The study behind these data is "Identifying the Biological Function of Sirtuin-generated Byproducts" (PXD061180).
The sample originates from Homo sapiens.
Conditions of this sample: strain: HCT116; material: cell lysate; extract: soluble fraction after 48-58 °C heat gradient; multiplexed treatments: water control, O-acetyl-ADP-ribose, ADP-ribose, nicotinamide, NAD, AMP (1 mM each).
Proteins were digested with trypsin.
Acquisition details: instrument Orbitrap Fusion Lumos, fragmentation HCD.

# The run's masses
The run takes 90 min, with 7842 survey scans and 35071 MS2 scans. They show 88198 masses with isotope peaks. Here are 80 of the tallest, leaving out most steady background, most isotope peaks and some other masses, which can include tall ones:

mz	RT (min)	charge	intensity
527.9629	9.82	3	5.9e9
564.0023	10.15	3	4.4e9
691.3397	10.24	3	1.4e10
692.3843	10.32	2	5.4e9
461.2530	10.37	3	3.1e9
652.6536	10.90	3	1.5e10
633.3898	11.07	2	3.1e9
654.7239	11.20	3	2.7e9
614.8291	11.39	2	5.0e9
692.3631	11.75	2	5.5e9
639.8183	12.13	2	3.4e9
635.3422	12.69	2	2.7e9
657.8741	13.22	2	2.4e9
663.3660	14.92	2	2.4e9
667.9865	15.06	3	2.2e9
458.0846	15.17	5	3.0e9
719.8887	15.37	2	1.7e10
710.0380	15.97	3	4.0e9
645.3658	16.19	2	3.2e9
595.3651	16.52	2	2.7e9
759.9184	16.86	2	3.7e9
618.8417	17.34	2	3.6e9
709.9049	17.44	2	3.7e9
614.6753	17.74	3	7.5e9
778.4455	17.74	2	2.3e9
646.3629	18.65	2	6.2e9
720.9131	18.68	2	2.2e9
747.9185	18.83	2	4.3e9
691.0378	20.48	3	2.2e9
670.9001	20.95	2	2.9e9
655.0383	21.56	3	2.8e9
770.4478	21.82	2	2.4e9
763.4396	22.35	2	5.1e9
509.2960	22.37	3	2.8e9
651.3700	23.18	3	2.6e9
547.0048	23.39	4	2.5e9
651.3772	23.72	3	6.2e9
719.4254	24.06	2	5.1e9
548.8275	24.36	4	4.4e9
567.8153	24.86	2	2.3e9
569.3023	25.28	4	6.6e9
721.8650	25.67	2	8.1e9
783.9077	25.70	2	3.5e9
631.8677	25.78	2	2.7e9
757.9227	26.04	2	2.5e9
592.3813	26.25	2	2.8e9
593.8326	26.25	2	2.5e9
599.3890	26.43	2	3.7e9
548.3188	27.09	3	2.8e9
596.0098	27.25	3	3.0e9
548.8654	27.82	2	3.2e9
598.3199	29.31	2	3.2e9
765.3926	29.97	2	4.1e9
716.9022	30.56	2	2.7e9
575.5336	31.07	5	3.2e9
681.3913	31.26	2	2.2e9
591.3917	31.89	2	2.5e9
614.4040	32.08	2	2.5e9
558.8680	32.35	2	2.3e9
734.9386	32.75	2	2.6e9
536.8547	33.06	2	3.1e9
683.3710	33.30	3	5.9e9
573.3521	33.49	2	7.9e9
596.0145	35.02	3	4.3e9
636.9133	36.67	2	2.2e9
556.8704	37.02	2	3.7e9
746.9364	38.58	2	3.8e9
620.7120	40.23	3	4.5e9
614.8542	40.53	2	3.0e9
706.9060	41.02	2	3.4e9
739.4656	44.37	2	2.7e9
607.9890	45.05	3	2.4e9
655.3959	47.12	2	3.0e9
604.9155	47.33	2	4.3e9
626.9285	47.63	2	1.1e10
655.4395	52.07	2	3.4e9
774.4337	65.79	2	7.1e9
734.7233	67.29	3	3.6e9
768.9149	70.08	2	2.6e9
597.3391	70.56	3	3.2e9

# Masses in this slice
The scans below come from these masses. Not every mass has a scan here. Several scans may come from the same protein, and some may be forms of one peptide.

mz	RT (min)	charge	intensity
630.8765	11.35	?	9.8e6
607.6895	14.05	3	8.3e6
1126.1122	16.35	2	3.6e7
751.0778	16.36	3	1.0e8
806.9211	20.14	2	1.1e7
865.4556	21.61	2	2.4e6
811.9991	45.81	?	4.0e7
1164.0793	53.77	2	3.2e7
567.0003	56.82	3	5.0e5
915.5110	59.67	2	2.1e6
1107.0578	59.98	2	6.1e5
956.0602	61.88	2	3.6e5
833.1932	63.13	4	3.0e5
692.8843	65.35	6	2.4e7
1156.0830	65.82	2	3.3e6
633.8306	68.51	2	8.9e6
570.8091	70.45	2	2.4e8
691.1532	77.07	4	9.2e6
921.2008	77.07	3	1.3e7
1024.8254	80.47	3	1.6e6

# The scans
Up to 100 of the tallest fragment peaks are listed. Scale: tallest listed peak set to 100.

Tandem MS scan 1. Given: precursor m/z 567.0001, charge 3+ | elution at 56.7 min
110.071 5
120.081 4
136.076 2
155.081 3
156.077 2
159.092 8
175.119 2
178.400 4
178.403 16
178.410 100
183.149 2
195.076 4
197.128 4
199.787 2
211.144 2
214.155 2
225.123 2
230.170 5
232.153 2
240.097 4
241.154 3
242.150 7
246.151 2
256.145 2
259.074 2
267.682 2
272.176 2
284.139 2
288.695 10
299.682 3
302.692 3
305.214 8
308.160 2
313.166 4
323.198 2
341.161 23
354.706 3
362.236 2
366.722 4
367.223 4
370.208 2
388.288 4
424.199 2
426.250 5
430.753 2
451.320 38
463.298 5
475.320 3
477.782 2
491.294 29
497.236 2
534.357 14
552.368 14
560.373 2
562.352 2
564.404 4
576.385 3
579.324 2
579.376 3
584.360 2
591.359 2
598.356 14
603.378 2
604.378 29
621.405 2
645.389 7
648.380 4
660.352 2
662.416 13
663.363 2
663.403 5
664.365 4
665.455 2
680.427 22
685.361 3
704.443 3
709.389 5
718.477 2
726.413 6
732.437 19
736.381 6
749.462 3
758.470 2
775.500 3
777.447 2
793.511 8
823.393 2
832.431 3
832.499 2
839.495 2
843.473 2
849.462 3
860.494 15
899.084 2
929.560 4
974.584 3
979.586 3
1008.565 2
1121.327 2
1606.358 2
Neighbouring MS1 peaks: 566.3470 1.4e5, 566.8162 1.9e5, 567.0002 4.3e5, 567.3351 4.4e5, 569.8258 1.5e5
Suggested sequence: [TMTpro]-WLQQLQM[Oxidation]K[TMTpro] (confidence 99%)
From: TBC1 domain family member 2A (TBC1D2, Q9BYX2)
Labelled peaks:
imm W: 159.09
y2-CH4SO++: 267.68
y2++: 299.68
intact tag: 305.21
internal-LQQ: 370.21
y1+: 451.32
a1+: 463.30
b1+: 491.29
y2-CH4SO+: 534.36
a2+: 576.39
y2+: 598.36
b2+: 604.38
y3-CH4SO+: 662.42
a3+: 704.44
y3-NH3+: 709.39
y3+: 726.41
b3+: 732.44
y4-CH4SO+: 775.50
a4+: 832.50
y4+: 839.50
b4-NH3+: 843.47
b4+: 860.49

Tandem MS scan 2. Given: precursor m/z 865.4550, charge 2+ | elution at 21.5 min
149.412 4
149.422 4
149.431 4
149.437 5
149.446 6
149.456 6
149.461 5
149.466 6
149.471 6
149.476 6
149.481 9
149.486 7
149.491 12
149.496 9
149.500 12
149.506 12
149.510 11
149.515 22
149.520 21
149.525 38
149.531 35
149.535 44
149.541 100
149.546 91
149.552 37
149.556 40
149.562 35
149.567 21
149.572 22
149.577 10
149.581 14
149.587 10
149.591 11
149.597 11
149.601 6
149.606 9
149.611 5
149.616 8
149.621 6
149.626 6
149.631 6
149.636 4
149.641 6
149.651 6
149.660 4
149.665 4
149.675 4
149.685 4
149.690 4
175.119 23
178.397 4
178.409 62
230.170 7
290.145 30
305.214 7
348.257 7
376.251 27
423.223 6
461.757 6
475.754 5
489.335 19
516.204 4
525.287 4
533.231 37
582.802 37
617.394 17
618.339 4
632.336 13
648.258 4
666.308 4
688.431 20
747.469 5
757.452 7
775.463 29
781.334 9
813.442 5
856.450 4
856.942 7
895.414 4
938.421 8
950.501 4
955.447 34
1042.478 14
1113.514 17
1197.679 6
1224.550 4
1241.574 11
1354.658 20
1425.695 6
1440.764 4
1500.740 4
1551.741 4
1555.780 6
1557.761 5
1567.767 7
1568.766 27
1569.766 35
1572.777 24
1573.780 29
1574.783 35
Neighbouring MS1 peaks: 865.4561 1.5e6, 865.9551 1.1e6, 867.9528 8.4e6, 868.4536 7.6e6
Suggested sequence: [TMTpro]-ALQASPPLDQDDR (confidence 99%)
From: Tight junction protein 2 (TJP2, Q9UDY2)
Labelled peaks:
y1+: 175.12
y2+: 290.15
intact tag: 305.21
a1+: 348.26
b1+: 376.25
internal-PPLD: 423.22
b2+: 489.34
y4-NH3+: 516.20
y4+: 533.23
b3+: 617.39
y5+: 648.26
internal-PPLDQD: 666.31
b4+: 688.43
a5+: 747.47
b5-H2O+: 757.45
b5+: 775.46
prec-H2O++: 856.45
prec-NH3++: 856.94
y8-NH3+: 938.42
y8+: 955.45
y9+: 1042.48
y10+: 1113.51
b9+: 1197.68
y11-NH3+: 1224.55
y11+: 1241.57
y12+: 1354.66
b11+: 1440.76
b12+: 1555.78

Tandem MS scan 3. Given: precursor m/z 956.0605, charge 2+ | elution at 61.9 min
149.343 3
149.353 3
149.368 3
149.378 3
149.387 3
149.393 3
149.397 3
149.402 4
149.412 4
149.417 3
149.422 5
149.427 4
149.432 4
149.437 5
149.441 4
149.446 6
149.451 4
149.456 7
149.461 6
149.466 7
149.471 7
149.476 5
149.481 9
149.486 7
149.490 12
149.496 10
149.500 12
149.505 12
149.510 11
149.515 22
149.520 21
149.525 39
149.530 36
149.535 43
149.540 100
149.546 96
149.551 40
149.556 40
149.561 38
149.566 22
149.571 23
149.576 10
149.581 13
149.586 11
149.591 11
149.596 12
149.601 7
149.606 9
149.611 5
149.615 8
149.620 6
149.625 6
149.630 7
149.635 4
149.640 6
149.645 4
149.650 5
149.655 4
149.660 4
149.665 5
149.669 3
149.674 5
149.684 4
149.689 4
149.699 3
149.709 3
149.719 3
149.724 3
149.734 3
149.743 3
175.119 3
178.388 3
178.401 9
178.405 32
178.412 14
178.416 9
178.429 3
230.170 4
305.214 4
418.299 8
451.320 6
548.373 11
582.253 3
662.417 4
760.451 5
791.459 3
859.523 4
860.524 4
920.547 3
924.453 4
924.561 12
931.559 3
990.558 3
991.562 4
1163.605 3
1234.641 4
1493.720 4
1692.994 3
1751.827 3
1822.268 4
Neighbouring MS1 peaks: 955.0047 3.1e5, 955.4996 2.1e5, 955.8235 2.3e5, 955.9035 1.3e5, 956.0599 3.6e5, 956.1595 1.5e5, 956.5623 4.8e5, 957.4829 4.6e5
Suggested sequence: [TMTpro]-LM[Oxidation]EIITVENPK[TMTpro] (confidence 90%)
From: Golgi-specific brefeldin A-resistance guanine nucleotide exchange factor 1 (GBF1, Q92538)
Labelled peaks:
intact tag: 305.21
b1+: 418.30
y1+: 451.32
y2+: 548.37
y3+: 662.42
y4+: 791.46
b5+: 920.55

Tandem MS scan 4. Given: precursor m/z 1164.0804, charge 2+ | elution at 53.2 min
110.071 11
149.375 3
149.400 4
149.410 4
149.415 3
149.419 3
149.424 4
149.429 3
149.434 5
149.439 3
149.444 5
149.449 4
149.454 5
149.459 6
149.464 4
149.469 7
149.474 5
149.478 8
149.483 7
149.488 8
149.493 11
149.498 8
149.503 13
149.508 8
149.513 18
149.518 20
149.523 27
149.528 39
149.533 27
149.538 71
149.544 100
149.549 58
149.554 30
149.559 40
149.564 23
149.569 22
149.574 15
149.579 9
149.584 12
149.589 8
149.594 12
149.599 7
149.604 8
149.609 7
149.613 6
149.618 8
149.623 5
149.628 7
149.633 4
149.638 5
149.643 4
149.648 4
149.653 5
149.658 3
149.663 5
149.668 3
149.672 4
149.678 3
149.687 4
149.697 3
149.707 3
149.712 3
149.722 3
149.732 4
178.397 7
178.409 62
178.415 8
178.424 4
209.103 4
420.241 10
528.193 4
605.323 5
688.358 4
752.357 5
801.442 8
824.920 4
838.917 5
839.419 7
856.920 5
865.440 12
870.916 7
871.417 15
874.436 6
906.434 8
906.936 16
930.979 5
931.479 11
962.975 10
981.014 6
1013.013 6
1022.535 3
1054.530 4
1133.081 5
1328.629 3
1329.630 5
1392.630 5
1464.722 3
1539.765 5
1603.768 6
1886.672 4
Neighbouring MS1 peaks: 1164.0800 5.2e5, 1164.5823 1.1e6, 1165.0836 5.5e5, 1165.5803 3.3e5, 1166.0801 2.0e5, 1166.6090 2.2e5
Suggested sequence: not identified

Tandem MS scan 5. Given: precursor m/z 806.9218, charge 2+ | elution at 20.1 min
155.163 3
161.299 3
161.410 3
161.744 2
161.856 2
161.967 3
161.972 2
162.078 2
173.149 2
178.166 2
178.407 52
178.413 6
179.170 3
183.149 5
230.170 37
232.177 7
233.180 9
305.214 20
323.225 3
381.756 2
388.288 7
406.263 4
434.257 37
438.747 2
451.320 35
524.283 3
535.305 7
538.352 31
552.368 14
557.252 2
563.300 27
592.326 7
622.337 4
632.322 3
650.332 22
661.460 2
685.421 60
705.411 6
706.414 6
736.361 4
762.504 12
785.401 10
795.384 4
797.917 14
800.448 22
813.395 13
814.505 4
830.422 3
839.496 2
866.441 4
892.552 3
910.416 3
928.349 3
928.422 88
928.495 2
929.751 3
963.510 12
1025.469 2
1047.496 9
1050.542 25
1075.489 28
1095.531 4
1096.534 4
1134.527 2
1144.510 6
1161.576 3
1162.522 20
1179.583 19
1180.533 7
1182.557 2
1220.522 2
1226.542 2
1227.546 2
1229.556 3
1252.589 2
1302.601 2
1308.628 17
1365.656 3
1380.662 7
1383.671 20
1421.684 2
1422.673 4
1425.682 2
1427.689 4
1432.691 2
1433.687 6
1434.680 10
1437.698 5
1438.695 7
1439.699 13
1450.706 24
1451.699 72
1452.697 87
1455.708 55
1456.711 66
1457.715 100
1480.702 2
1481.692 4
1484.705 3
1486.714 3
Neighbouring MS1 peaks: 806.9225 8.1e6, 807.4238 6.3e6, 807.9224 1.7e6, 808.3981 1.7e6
Suggested sequence: [TMTpro]-EESYDFSK[TMTpro] (confidence 99%)
From: Tight junction protein 2 (TJP2, Q9UDY2)
Labelled peaks:
intact tag: 305.21
a1+: 406.26
b1+: 434.26
y1+: 451.32
a2+: 535.31
y2+: 538.35
b2+: 563.30
a3+: 622.34
b3-H2O+: 632.32
b3+: 650.33
y3+: 685.42
a4+: 785.40
b4-H2O+: 795.38
prec-H2O++: 797.92
y4+: 800.45
b4+: 813.40
b5-H2O+: 910.42
b5+: 928.42
y5+: 963.51
a6+: 1047.50
y6+: 1050.54
b6+: 1075.49
a7+: 1134.53
b7-H2O+: 1144.51
y7-H2O+: 1161.58
b7+: 1162.52
y7+: 1179.58

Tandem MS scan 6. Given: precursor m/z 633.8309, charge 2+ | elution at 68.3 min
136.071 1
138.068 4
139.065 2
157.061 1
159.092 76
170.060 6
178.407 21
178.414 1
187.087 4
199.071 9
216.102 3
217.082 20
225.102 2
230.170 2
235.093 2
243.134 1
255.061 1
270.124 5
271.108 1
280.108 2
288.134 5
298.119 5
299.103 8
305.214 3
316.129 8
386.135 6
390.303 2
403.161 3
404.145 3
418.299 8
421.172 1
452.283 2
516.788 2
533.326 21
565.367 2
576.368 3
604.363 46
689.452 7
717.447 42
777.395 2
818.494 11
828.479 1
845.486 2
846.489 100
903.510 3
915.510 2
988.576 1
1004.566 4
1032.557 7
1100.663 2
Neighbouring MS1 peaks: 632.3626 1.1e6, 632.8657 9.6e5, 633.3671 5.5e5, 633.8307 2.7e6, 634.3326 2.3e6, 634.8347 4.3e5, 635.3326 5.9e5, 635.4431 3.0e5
Suggested sequence: [TMTpro]-LDALEWES (confidence 99%)
From: Golgi-specific brefeldin A-resistance guanine nucleotide exchange factor 1 (GBF1, Q92538)
Labelled peaks:
imm W: 159.09
y2-H2O+: 217.08
y2+: 235.09
internal-LE: 243.13
internal-EW-CO: 288.13
internal-EW-H2O: 298.12
intact tag: 305.21
internal-EW: 316.13
a1+: 390.30
y3-H2O+: 403.16
b1+: 418.30
y3+: 421.17
b2+: 533.33
a3+: 576.37
b3+: 604.36
a4+: 689.45
b4+: 717.45
a5+: 818.49
b5-H2O+: 828.48
b5+: 846.49

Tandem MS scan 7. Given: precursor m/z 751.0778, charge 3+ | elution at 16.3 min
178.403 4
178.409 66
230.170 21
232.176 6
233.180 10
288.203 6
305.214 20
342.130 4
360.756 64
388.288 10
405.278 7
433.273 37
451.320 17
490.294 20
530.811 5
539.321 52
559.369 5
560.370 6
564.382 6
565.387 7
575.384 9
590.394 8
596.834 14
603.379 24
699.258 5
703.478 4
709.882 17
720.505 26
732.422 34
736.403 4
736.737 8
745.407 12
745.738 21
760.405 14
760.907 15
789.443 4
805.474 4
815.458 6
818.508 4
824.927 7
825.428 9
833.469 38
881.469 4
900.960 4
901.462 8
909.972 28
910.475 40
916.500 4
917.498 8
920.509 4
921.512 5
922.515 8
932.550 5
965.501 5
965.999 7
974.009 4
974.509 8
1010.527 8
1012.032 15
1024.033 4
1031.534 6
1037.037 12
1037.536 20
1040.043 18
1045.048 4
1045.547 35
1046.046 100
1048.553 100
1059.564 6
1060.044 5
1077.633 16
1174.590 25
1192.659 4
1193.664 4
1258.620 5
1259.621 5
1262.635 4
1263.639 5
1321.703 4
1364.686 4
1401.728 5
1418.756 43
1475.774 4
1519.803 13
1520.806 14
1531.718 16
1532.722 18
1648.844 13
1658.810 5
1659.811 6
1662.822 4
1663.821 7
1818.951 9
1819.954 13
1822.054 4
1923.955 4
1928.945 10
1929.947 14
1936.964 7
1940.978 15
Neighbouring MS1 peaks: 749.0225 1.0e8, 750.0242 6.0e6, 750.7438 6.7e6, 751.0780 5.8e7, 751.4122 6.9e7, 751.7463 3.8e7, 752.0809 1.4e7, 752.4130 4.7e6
Suggested sequence: [TMTpro]-QGIETPEDQNDLRK[TMTpro] (confidence 99%)
From: Splicing factor 1 (SF1, Q15637)
Labelled peaks:
intact tag: 305.21
internal-PED: 342.13
y3++: 360.76
a1+: 405.28
b1+: 433.27
y1+: 451.32
b2+: 490.29
y6-NH3++: 530.81
y6++: 539.32
a3+: 575.38
y2-NH3+: 590.39
y7++: 596.83
b3+: 603.38
internal-PEDQND: 699.26
y3-NH3+: 703.48
y9++: 709.88
y3+: 720.51
b4+: 732.42
prec-NH3+++: 745.41
prec-NH3+++ iso1: 745.74
y10++: 760.41
y10++ iso1: 760.91
a5+: 805.47
b5-H2O+: 815.46
y4-NH3+: 818.51
y11++: 824.93
y11++ iso1: 825.43
b5+: 833.47
y12++: 881.47
b13++: 900.96
y13-NH3++: 901.46
y13++: 909.97
y13++ iso1: 910.48
y5-NH3+: 932.55
b7+: 1059.56
y6+: 1077.63
b8+: 1174.59
y7+: 1192.66
y7+ iso1: 1193.66
y8+: 1321.70
y9-NH3+: 1401.73
y9+: 1418.76
y10+: 1519.80
y10+ iso1: 1520.81
b11+: 1531.72
b11+ iso1: 1532.72
y11+: 1648.84
y13+: 1818.95
y13+ iso1: 1819.95

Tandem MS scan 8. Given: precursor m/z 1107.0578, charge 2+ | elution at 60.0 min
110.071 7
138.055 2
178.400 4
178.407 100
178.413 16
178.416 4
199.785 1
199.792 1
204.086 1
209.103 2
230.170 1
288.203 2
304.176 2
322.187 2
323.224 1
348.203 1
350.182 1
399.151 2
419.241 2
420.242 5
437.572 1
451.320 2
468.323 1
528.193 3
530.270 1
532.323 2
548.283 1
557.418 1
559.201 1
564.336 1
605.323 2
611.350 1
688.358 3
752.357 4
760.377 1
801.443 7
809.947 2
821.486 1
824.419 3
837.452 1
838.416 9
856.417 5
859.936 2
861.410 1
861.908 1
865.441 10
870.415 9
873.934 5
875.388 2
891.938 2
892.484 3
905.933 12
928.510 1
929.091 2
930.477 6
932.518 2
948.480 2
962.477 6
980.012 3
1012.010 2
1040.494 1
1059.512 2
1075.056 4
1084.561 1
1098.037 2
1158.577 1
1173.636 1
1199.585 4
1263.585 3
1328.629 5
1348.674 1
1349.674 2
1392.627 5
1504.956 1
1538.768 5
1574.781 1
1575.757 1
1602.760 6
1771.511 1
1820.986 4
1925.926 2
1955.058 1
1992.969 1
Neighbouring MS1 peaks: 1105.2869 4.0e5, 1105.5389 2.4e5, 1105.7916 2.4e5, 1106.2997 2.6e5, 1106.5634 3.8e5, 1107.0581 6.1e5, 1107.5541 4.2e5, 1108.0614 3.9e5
Suggested sequence: [TMTpro]-DGQM[Oxidation]LPGEDEPLHALVTA (confidence 99%)
From: Splicing factor 1 (SF1, Q15637)
Labelled peaks:
imm H: 110.07
internal-LHA: 322.19
internal-PLH: 348.20
internal-PGED: 399.15
internal-PLHA: 419.24
b1+: 420.24
internal-PGEDE: 528.19
internal-PLHAL: 532.32
b3+: 605.32
y6+: 611.35
b4-CH4SO+: 688.36
b4+: 752.36
b5-CH4SO+: 801.44
y8+: 821.49
b13-H2O++: 861.41
b13-NH3++: 861.91
b5+: 865.44
b13++: 870.42
b14++: 905.93
y9-H2O+: 932.52
b16++: 1012.01
prec-CH4SO++: 1075.06
b8-CH4SO+: 1084.56
b9-CH4SO+: 1199.59
b9+: 1263.59
b10-CH4SO+: 1328.63
y13+: 1348.67
y13+ iso1: 1349.67
b10+: 1392.63
b12-CH4SO+: 1538.77
b12+: 1602.76

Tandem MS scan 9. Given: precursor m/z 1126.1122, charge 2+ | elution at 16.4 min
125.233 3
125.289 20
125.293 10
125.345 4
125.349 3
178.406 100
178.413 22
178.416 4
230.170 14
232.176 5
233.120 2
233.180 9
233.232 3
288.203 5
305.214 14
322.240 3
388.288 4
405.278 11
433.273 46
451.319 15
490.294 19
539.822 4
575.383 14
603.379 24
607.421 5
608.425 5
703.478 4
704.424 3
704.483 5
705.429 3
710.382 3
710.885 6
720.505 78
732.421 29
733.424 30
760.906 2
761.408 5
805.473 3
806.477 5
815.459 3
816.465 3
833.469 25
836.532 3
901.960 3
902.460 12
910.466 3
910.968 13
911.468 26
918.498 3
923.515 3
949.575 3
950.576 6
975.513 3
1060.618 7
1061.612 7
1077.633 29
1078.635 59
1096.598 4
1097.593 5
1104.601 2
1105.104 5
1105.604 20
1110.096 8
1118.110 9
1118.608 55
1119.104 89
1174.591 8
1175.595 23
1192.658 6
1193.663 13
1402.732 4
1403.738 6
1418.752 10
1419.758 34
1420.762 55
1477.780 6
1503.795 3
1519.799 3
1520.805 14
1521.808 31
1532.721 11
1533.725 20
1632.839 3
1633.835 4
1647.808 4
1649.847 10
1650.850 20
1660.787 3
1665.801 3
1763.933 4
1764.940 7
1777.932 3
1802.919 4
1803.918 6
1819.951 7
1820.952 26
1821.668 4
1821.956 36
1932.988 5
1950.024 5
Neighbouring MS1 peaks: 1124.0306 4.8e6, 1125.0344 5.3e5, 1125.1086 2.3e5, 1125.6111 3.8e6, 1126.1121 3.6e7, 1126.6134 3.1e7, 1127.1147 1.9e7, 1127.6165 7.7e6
Same neutral mass as scan 7, at another charge and at about the same time. Recurring here: scan 7's b5+, b8+, y1+, y3+, y6+, y7+, y9+ and y10+.
Suggested sequence: [TMTpro]-QGIETPEDQNDLRK[TMTpro] (confidence 99%)
From: Splicing factor 1 (SF1, Q15637)
Labelled peaks:
intact tag: 305.21
a1+: 405.28
b1+: 433.27
y1+: 451.32
b2+: 490.29
a3+: 575.38
b3+: 603.38
y2+: 607.42
y3-NH3+: 703.48
a4+: 704.42
y3+: 720.51
b4+: 732.42
a5+: 805.47
b5-H2O+: 815.46
b5-H2O+ iso1: 816.47
b5+: 833.47
y5+: 949.58
y6+: 1077.63
b8+: 1174.59
y7+: 1192.66
y9+: 1418.75
y10+: 1519.80

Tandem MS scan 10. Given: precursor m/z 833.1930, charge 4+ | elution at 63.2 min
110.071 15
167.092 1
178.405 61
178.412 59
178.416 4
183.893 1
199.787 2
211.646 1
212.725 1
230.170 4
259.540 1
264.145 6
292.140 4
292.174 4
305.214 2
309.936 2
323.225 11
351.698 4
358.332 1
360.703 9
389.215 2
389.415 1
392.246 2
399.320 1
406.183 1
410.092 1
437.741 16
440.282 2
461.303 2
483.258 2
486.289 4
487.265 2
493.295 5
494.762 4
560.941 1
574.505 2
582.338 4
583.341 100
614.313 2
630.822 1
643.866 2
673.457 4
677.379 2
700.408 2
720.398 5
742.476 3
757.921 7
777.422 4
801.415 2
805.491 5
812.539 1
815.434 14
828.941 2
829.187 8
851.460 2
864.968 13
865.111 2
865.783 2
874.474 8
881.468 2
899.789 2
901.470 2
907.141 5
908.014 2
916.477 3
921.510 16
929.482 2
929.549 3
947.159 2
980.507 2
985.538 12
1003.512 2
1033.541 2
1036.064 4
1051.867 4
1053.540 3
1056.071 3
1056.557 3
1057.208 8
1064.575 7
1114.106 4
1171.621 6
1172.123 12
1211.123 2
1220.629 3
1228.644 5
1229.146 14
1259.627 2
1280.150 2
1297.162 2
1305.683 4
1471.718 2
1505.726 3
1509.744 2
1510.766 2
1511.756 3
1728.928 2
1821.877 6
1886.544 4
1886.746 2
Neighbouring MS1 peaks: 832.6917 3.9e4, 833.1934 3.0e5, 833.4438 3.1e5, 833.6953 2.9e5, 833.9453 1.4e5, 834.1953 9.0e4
Suggested sequence: unknown

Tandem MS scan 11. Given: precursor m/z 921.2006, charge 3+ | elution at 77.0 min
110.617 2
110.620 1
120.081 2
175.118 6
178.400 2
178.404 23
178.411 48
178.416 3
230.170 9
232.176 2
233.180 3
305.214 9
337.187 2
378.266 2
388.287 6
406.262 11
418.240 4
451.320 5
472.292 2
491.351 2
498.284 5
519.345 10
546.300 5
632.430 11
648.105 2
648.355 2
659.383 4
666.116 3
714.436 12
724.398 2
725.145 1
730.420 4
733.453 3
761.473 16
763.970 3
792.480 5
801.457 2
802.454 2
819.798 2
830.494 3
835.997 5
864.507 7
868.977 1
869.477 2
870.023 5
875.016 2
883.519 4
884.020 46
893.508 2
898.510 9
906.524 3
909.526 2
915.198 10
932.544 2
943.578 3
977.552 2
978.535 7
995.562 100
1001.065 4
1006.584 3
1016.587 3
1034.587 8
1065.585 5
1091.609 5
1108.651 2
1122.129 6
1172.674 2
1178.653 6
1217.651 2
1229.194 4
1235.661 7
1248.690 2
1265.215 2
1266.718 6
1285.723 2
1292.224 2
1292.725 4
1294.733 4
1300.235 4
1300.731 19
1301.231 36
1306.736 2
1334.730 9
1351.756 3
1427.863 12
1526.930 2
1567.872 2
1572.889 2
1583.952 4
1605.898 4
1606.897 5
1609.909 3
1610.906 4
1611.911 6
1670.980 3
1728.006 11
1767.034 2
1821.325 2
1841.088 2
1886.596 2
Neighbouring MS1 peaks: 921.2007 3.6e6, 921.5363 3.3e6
Suggested sequence: [TMTpro]-TLLEC[Carbamidomethyl]IGSGVK[TMTpro]PPAALQATAR (confidence 99%)
From: Golgi-specific brefeldin A-resistance guanine nucleotide exchange factor 1 (GBF1, Q92538)
Labelled peaks:
y1+: 175.12
intact tag: 305.21
internal-PPAA: 337.19
a1+: 378.27
b1+: 406.26
y4+: 418.24
a2+: 491.35
y10++: 498.28
b2+: 519.35
y5+: 546.30
b3+: 632.43
y6+: 659.38
y11++: 714.44
y7+: 730.42
b4+: 761.47
y12++: 763.97
y13++: 792.48
y8+: 801.46
y14++: 836.00
y15++: 864.51
b11-H2O++: 875.02
b11++: 884.02
y9+: 898.51
prec-H2O+++: 915.20
b12++: 932.54
y10-H2O+: 977.55
y10-NH3+: 978.54
y10+: 995.56
y17++: 1001.07
b14++: 1016.59
b6+: 1034.59
y18++: 1065.59
b7+: 1091.61
b16++: 1108.65
y19++: 1122.13
b17++: 1172.67
b9-H2O+: 1217.65
b9+: 1235.66
b20-NH3++: 1285.72
a10+: 1306.74
b10+: 1334.73
y11+: 1427.86
y12+: 1526.93
y13+: 1583.95
y14+: 1670.98
y15+: 1728.01
b11+: 1767.03
y16+: 1841.09

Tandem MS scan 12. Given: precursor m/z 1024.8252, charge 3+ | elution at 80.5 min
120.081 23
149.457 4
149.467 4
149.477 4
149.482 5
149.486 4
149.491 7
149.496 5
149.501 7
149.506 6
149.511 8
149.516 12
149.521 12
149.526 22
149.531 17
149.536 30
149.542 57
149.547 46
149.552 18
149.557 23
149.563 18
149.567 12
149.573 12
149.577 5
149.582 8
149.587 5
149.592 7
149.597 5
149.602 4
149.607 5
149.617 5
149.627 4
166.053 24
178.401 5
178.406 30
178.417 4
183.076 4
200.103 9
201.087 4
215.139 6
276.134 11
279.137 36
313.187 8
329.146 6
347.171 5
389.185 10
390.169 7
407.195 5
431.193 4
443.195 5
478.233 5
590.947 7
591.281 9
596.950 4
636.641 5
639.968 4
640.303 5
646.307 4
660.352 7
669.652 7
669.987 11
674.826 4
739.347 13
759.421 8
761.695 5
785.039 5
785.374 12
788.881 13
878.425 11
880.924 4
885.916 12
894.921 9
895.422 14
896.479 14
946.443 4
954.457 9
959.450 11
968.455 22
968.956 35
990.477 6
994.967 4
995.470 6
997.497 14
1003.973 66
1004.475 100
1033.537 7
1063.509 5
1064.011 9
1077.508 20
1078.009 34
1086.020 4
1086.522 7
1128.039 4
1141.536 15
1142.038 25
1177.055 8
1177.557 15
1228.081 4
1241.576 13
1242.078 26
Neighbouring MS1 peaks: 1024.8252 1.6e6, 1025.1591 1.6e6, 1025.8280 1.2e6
Suggested sequence: no peptide assigned

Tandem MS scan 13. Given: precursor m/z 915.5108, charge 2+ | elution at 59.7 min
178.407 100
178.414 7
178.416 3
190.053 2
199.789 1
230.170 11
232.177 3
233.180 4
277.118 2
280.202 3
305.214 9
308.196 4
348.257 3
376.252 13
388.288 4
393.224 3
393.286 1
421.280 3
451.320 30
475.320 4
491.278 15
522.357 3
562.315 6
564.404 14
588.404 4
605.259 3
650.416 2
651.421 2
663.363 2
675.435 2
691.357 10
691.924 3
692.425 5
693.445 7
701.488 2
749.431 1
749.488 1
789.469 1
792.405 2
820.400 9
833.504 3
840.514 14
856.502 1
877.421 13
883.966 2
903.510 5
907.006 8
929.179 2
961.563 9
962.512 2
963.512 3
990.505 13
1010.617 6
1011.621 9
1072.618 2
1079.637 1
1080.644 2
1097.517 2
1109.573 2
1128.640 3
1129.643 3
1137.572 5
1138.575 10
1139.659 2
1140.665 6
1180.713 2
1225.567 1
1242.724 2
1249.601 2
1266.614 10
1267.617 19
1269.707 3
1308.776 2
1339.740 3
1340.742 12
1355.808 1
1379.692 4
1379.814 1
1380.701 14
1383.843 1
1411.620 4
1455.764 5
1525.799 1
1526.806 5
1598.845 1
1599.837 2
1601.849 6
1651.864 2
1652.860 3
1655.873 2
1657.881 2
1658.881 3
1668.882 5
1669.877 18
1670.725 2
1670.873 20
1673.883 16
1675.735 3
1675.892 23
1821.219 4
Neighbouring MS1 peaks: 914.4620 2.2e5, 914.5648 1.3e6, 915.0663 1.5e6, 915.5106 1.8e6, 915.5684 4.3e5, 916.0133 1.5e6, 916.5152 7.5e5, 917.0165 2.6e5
Suggested sequence: [TMTpro]-ADAEEGIFEIK[TMTpro] (confidence 99%)
From: TBC1 domain family member 2A (TBC1D2, Q9BYX2)
Labelled peaks:
intact tag: 305.21
a1+: 348.26
b1+: 376.25
y1+: 451.32
b2+: 491.28
b3+: 562.32
y2+: 564.40
a4+: 663.36
y3-H2O+: 675.44
b4+: 691.36
y3+: 693.45
a5+: 792.41
b5+: 820.40
y4+: 840.51
b6+: 877.42
a7+: 962.51
b7+: 990.51
y6+: 1010.62
a8+: 1109.57
b8+: 1137.57
y7+: 1139.66
b9+: 1266.61
y9+: 1339.74
b10+: 1379.69

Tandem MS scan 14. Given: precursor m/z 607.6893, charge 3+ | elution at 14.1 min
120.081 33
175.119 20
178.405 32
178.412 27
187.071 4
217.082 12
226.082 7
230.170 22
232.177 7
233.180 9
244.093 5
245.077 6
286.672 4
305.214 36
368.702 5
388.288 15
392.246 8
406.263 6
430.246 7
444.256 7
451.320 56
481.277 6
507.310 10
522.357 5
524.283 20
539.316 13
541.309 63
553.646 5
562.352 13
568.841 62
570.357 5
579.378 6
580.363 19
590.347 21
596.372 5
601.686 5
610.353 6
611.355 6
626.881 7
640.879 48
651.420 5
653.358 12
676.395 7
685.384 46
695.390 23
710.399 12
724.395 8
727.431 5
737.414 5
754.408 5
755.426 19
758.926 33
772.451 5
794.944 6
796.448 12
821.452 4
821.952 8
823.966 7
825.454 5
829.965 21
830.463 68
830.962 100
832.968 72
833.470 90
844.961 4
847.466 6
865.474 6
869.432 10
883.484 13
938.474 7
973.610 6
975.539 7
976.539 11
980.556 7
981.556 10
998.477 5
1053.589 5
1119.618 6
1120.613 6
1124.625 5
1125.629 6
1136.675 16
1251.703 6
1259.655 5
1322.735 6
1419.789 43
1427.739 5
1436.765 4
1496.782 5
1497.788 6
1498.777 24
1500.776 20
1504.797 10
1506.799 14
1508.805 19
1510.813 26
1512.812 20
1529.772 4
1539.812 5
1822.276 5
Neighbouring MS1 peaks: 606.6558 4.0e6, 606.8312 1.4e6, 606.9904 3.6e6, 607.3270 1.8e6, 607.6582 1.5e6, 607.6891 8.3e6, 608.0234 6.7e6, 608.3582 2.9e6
Suggested sequence: [TMTpro]-PPADYK[TMTpro]PPATR (confidence 99%)
From: Splicing factor 1 (SF1, Q15637)
Labelled peaks:
y1+: 175.12
intact tag: 305.21
y4+: 444.26
y5-NH3+: 524.28
y5+: 541.31
y7++: 568.84
b3+: 570.36
prec-H2O+++: 601.69
b6++: 640.88
y9-NH3++: 653.36
b4+: 685.38
y10++: 710.40
b10++: 823.97
y6+: 973.61
internal-PADYK[TMTpro]P: 976.54
y7+: 1136.68
y8+: 1251.70
y9+: 1322.74
y10+: 1419.79

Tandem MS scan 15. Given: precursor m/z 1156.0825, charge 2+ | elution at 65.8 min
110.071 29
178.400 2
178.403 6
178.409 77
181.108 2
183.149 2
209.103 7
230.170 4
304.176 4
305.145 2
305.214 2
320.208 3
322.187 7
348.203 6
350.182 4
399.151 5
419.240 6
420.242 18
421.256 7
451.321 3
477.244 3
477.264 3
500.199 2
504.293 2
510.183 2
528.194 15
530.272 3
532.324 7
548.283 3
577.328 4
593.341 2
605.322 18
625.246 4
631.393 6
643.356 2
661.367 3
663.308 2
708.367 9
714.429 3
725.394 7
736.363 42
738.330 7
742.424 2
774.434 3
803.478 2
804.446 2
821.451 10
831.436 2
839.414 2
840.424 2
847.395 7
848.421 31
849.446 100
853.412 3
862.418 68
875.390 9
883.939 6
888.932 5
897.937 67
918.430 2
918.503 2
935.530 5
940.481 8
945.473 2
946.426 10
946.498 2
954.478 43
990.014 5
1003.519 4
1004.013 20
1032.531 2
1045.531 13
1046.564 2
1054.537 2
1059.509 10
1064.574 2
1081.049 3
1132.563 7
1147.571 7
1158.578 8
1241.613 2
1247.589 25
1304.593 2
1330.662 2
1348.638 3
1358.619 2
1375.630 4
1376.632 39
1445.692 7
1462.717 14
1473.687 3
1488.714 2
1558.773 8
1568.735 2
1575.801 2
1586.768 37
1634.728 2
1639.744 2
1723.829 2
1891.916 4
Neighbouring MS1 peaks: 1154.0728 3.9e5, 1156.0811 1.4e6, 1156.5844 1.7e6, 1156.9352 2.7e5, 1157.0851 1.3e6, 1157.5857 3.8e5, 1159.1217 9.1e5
Suggested sequence: [TMTpro]-DGQMLPGEDEPLHALVTAN (confidence 99%)
From: Splicing factor 1 (SF1, Q15637)
Labelled peaks:
imm H: 110.07
internal-HA-CO: 181.11
internal-HA: 209.10
y3+: 305.15
intact tag: 305.21
internal-LHA: 322.19
internal-PLH: 348.20
internal-PGED: 399.15
internal-PLHA: 419.24
b1+: 420.24
internal-HALV: 421.26
internal-EPLH: 477.24
b2+: 477.26
internal-PGEDE: 528.19
internal-PLHAL: 532.32
a3+: 577.33
b3+: 605.32
internal-PGEDEP: 625.25
internal-PLHALV: 631.39
y7-NH3+: 708.37
y7+: 725.39
b4+: 736.36
y8-NH3+: 821.45
b5-H2O+: 831.44
b5+: 849.45
b13-H2O++: 853.41
b13++: 862.42
b14-H2O++: 888.93
b14++: 897.94
y9-NH3+: 918.50
y9+: 935.53
b15-H2O++: 945.47
b6+: 946.50
b15++: 954.48
b7+: 1003.52
b16++: 1004.01
b17-H2O++: 1045.53
y10-H2O+: 1046.56
b17++: 1054.54
y10+: 1064.57
b18-H2O++: 1081.05
b8+: 1132.56
prec-NH3++: 1147.57
b9+: 1247.59
y13-NH3+: 1348.64
b10-H2O+: 1358.62
b10+: 1376.63
y14-NH3+: 1445.69
y14+: 1462.72
b11+: 1473.69
y15-NH3+: 1558.77
y15+: 1575.80
b12+: 1586.77
b13+: 1723.83
y18+: 1891.92

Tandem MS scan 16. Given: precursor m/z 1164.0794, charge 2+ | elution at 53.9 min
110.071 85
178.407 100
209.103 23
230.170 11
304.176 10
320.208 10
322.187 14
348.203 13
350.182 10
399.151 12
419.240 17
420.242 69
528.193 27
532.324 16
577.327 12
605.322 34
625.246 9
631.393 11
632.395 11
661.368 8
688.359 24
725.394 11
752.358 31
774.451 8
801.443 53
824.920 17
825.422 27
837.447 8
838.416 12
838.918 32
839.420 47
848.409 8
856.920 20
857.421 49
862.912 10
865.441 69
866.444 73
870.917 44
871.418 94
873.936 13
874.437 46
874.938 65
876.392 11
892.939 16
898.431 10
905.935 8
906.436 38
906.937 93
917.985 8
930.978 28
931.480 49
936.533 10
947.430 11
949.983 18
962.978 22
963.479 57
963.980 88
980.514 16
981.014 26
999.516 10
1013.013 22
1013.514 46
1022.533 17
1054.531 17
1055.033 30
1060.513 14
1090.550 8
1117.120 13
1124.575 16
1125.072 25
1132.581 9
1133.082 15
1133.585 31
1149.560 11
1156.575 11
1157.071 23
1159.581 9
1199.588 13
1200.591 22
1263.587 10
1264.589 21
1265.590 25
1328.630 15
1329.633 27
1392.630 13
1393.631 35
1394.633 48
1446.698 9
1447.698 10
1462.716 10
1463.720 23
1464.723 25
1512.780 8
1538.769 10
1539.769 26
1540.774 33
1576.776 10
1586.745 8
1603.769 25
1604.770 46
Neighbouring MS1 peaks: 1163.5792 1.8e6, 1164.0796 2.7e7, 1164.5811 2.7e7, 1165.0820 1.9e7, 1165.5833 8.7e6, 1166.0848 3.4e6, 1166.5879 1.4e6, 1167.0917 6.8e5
Relative to scan 15, the neutral mass is about 15.99 Da heavier. The peaks in common include scan 15's b1+, b3+, y7+ and y14+. Moved by the same mass, divided by the ion's charge: scan 15's b4+ to 752.36, b5+ to 865.44, b9+ to 1263.59, b10+ to 1392.63, b14++ to 905.94.
Suggested sequence: [TMTpro]-DGQM[Oxidation]LPGEDEPLHALVTAN (confidence 65%) / anything else (confidence 35%)
From: Splicing factor 1 (SF1, Q15637), if the peptide is right
Labelled peaks:
imm H: 110.07
b1+: 420.24
a3+: 577.33
b3+: 605.32
b4-CH4SO+: 688.36
y7+: 725.39
b4+: 752.36
b5-CH4SO+: 801.44
a5+: 837.45
b5-NH3+: 848.41
b5+: 865.44
b5+ iso1: 866.44
b14++: 905.94
b9-CH4SO+: 1199.59
b9+: 1263.59
b10-CH4SO+: 1328.63
b10+: 1392.63
y14+: 1462.72
b12-CH4SO+: 1538.77

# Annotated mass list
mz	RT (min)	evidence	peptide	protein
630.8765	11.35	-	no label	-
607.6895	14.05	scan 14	[TMTpro]-PPADYK[TMTpro]PPATR	SF1
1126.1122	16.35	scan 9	[TMTpro]-QGIETPEDQNDLRK[TMTpro]	SF1
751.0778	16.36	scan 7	[TMTpro]-QGIETPEDQNDLRK[TMTpro]	SF1
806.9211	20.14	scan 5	[TMTpro]-EESYDFSK[TMTpro]	TJP2
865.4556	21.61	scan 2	[TMTpro]-ALQASPPLDQDDR	TJP2
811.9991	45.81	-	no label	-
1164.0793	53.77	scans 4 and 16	[TMTpro]-DGQM[Oxidation]LPGEDEPLHALVTAN (uncertain)	SF1, if the peptide is right
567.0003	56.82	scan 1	[TMTpro]-WLQQLQM[Oxidation]K[TMTpro]	TBC1D2
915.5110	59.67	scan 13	[TMTpro]-ADAEEGIFEIK[TMTpro]	TBC1D2
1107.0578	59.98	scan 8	[TMTpro]-DGQM[Oxidation]LPGEDEPLHALVTA	SF1
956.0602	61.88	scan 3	[TMTpro]-LM[Oxidation]EIITVENPK[TMTpro]	GBF1
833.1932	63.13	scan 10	no label	-
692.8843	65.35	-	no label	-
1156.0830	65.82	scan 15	[TMTpro]-DGQMLPGEDEPLHALVTAN	SF1
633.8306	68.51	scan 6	[TMTpro]-LDALEWES	GBF1
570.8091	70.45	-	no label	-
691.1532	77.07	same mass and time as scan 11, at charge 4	[TMTpro]-TLLEC[Carbamidomethyl]IGSGVK[TMTpro]PPAALQATAR	GBF1
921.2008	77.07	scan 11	[TMTpro]-TLLEC[Carbamidomethyl]IGSGVK[TMTpro]PPAALQATAR	GBF1
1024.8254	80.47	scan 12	no label	-

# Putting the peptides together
- Scans 1 and 13: 2 peptides of TBC1 domain family member 2A (TBC1D2, Q9BYX2). These scans cover residues 104-114 and 133-140 of its 928 residues.
- Scans 2 and 5: 2 peptides of Tight junction protein 2 (TJP2, Q9UDY2). These scans cover residues 126-138 and 1004-1011 of its 1190 residues.
- Scans 3, 6 and 11: 3 peptides of Golgi-specific brefeldin A-resistance guanine nucleotide exchange factor 1 (GBF1, Q92538). These scans cover residues 503-513, 1269-1289 and 1581-1588 of its 1860 residues.
- Scans 7, 8, 9, 14 and 15: 4 peptides of Splicing factor 1 (SF1, Q15637). These scans cover residues 125-135, 192-210 and 228-241 of its 639 residues. Scan 16 may belong here too.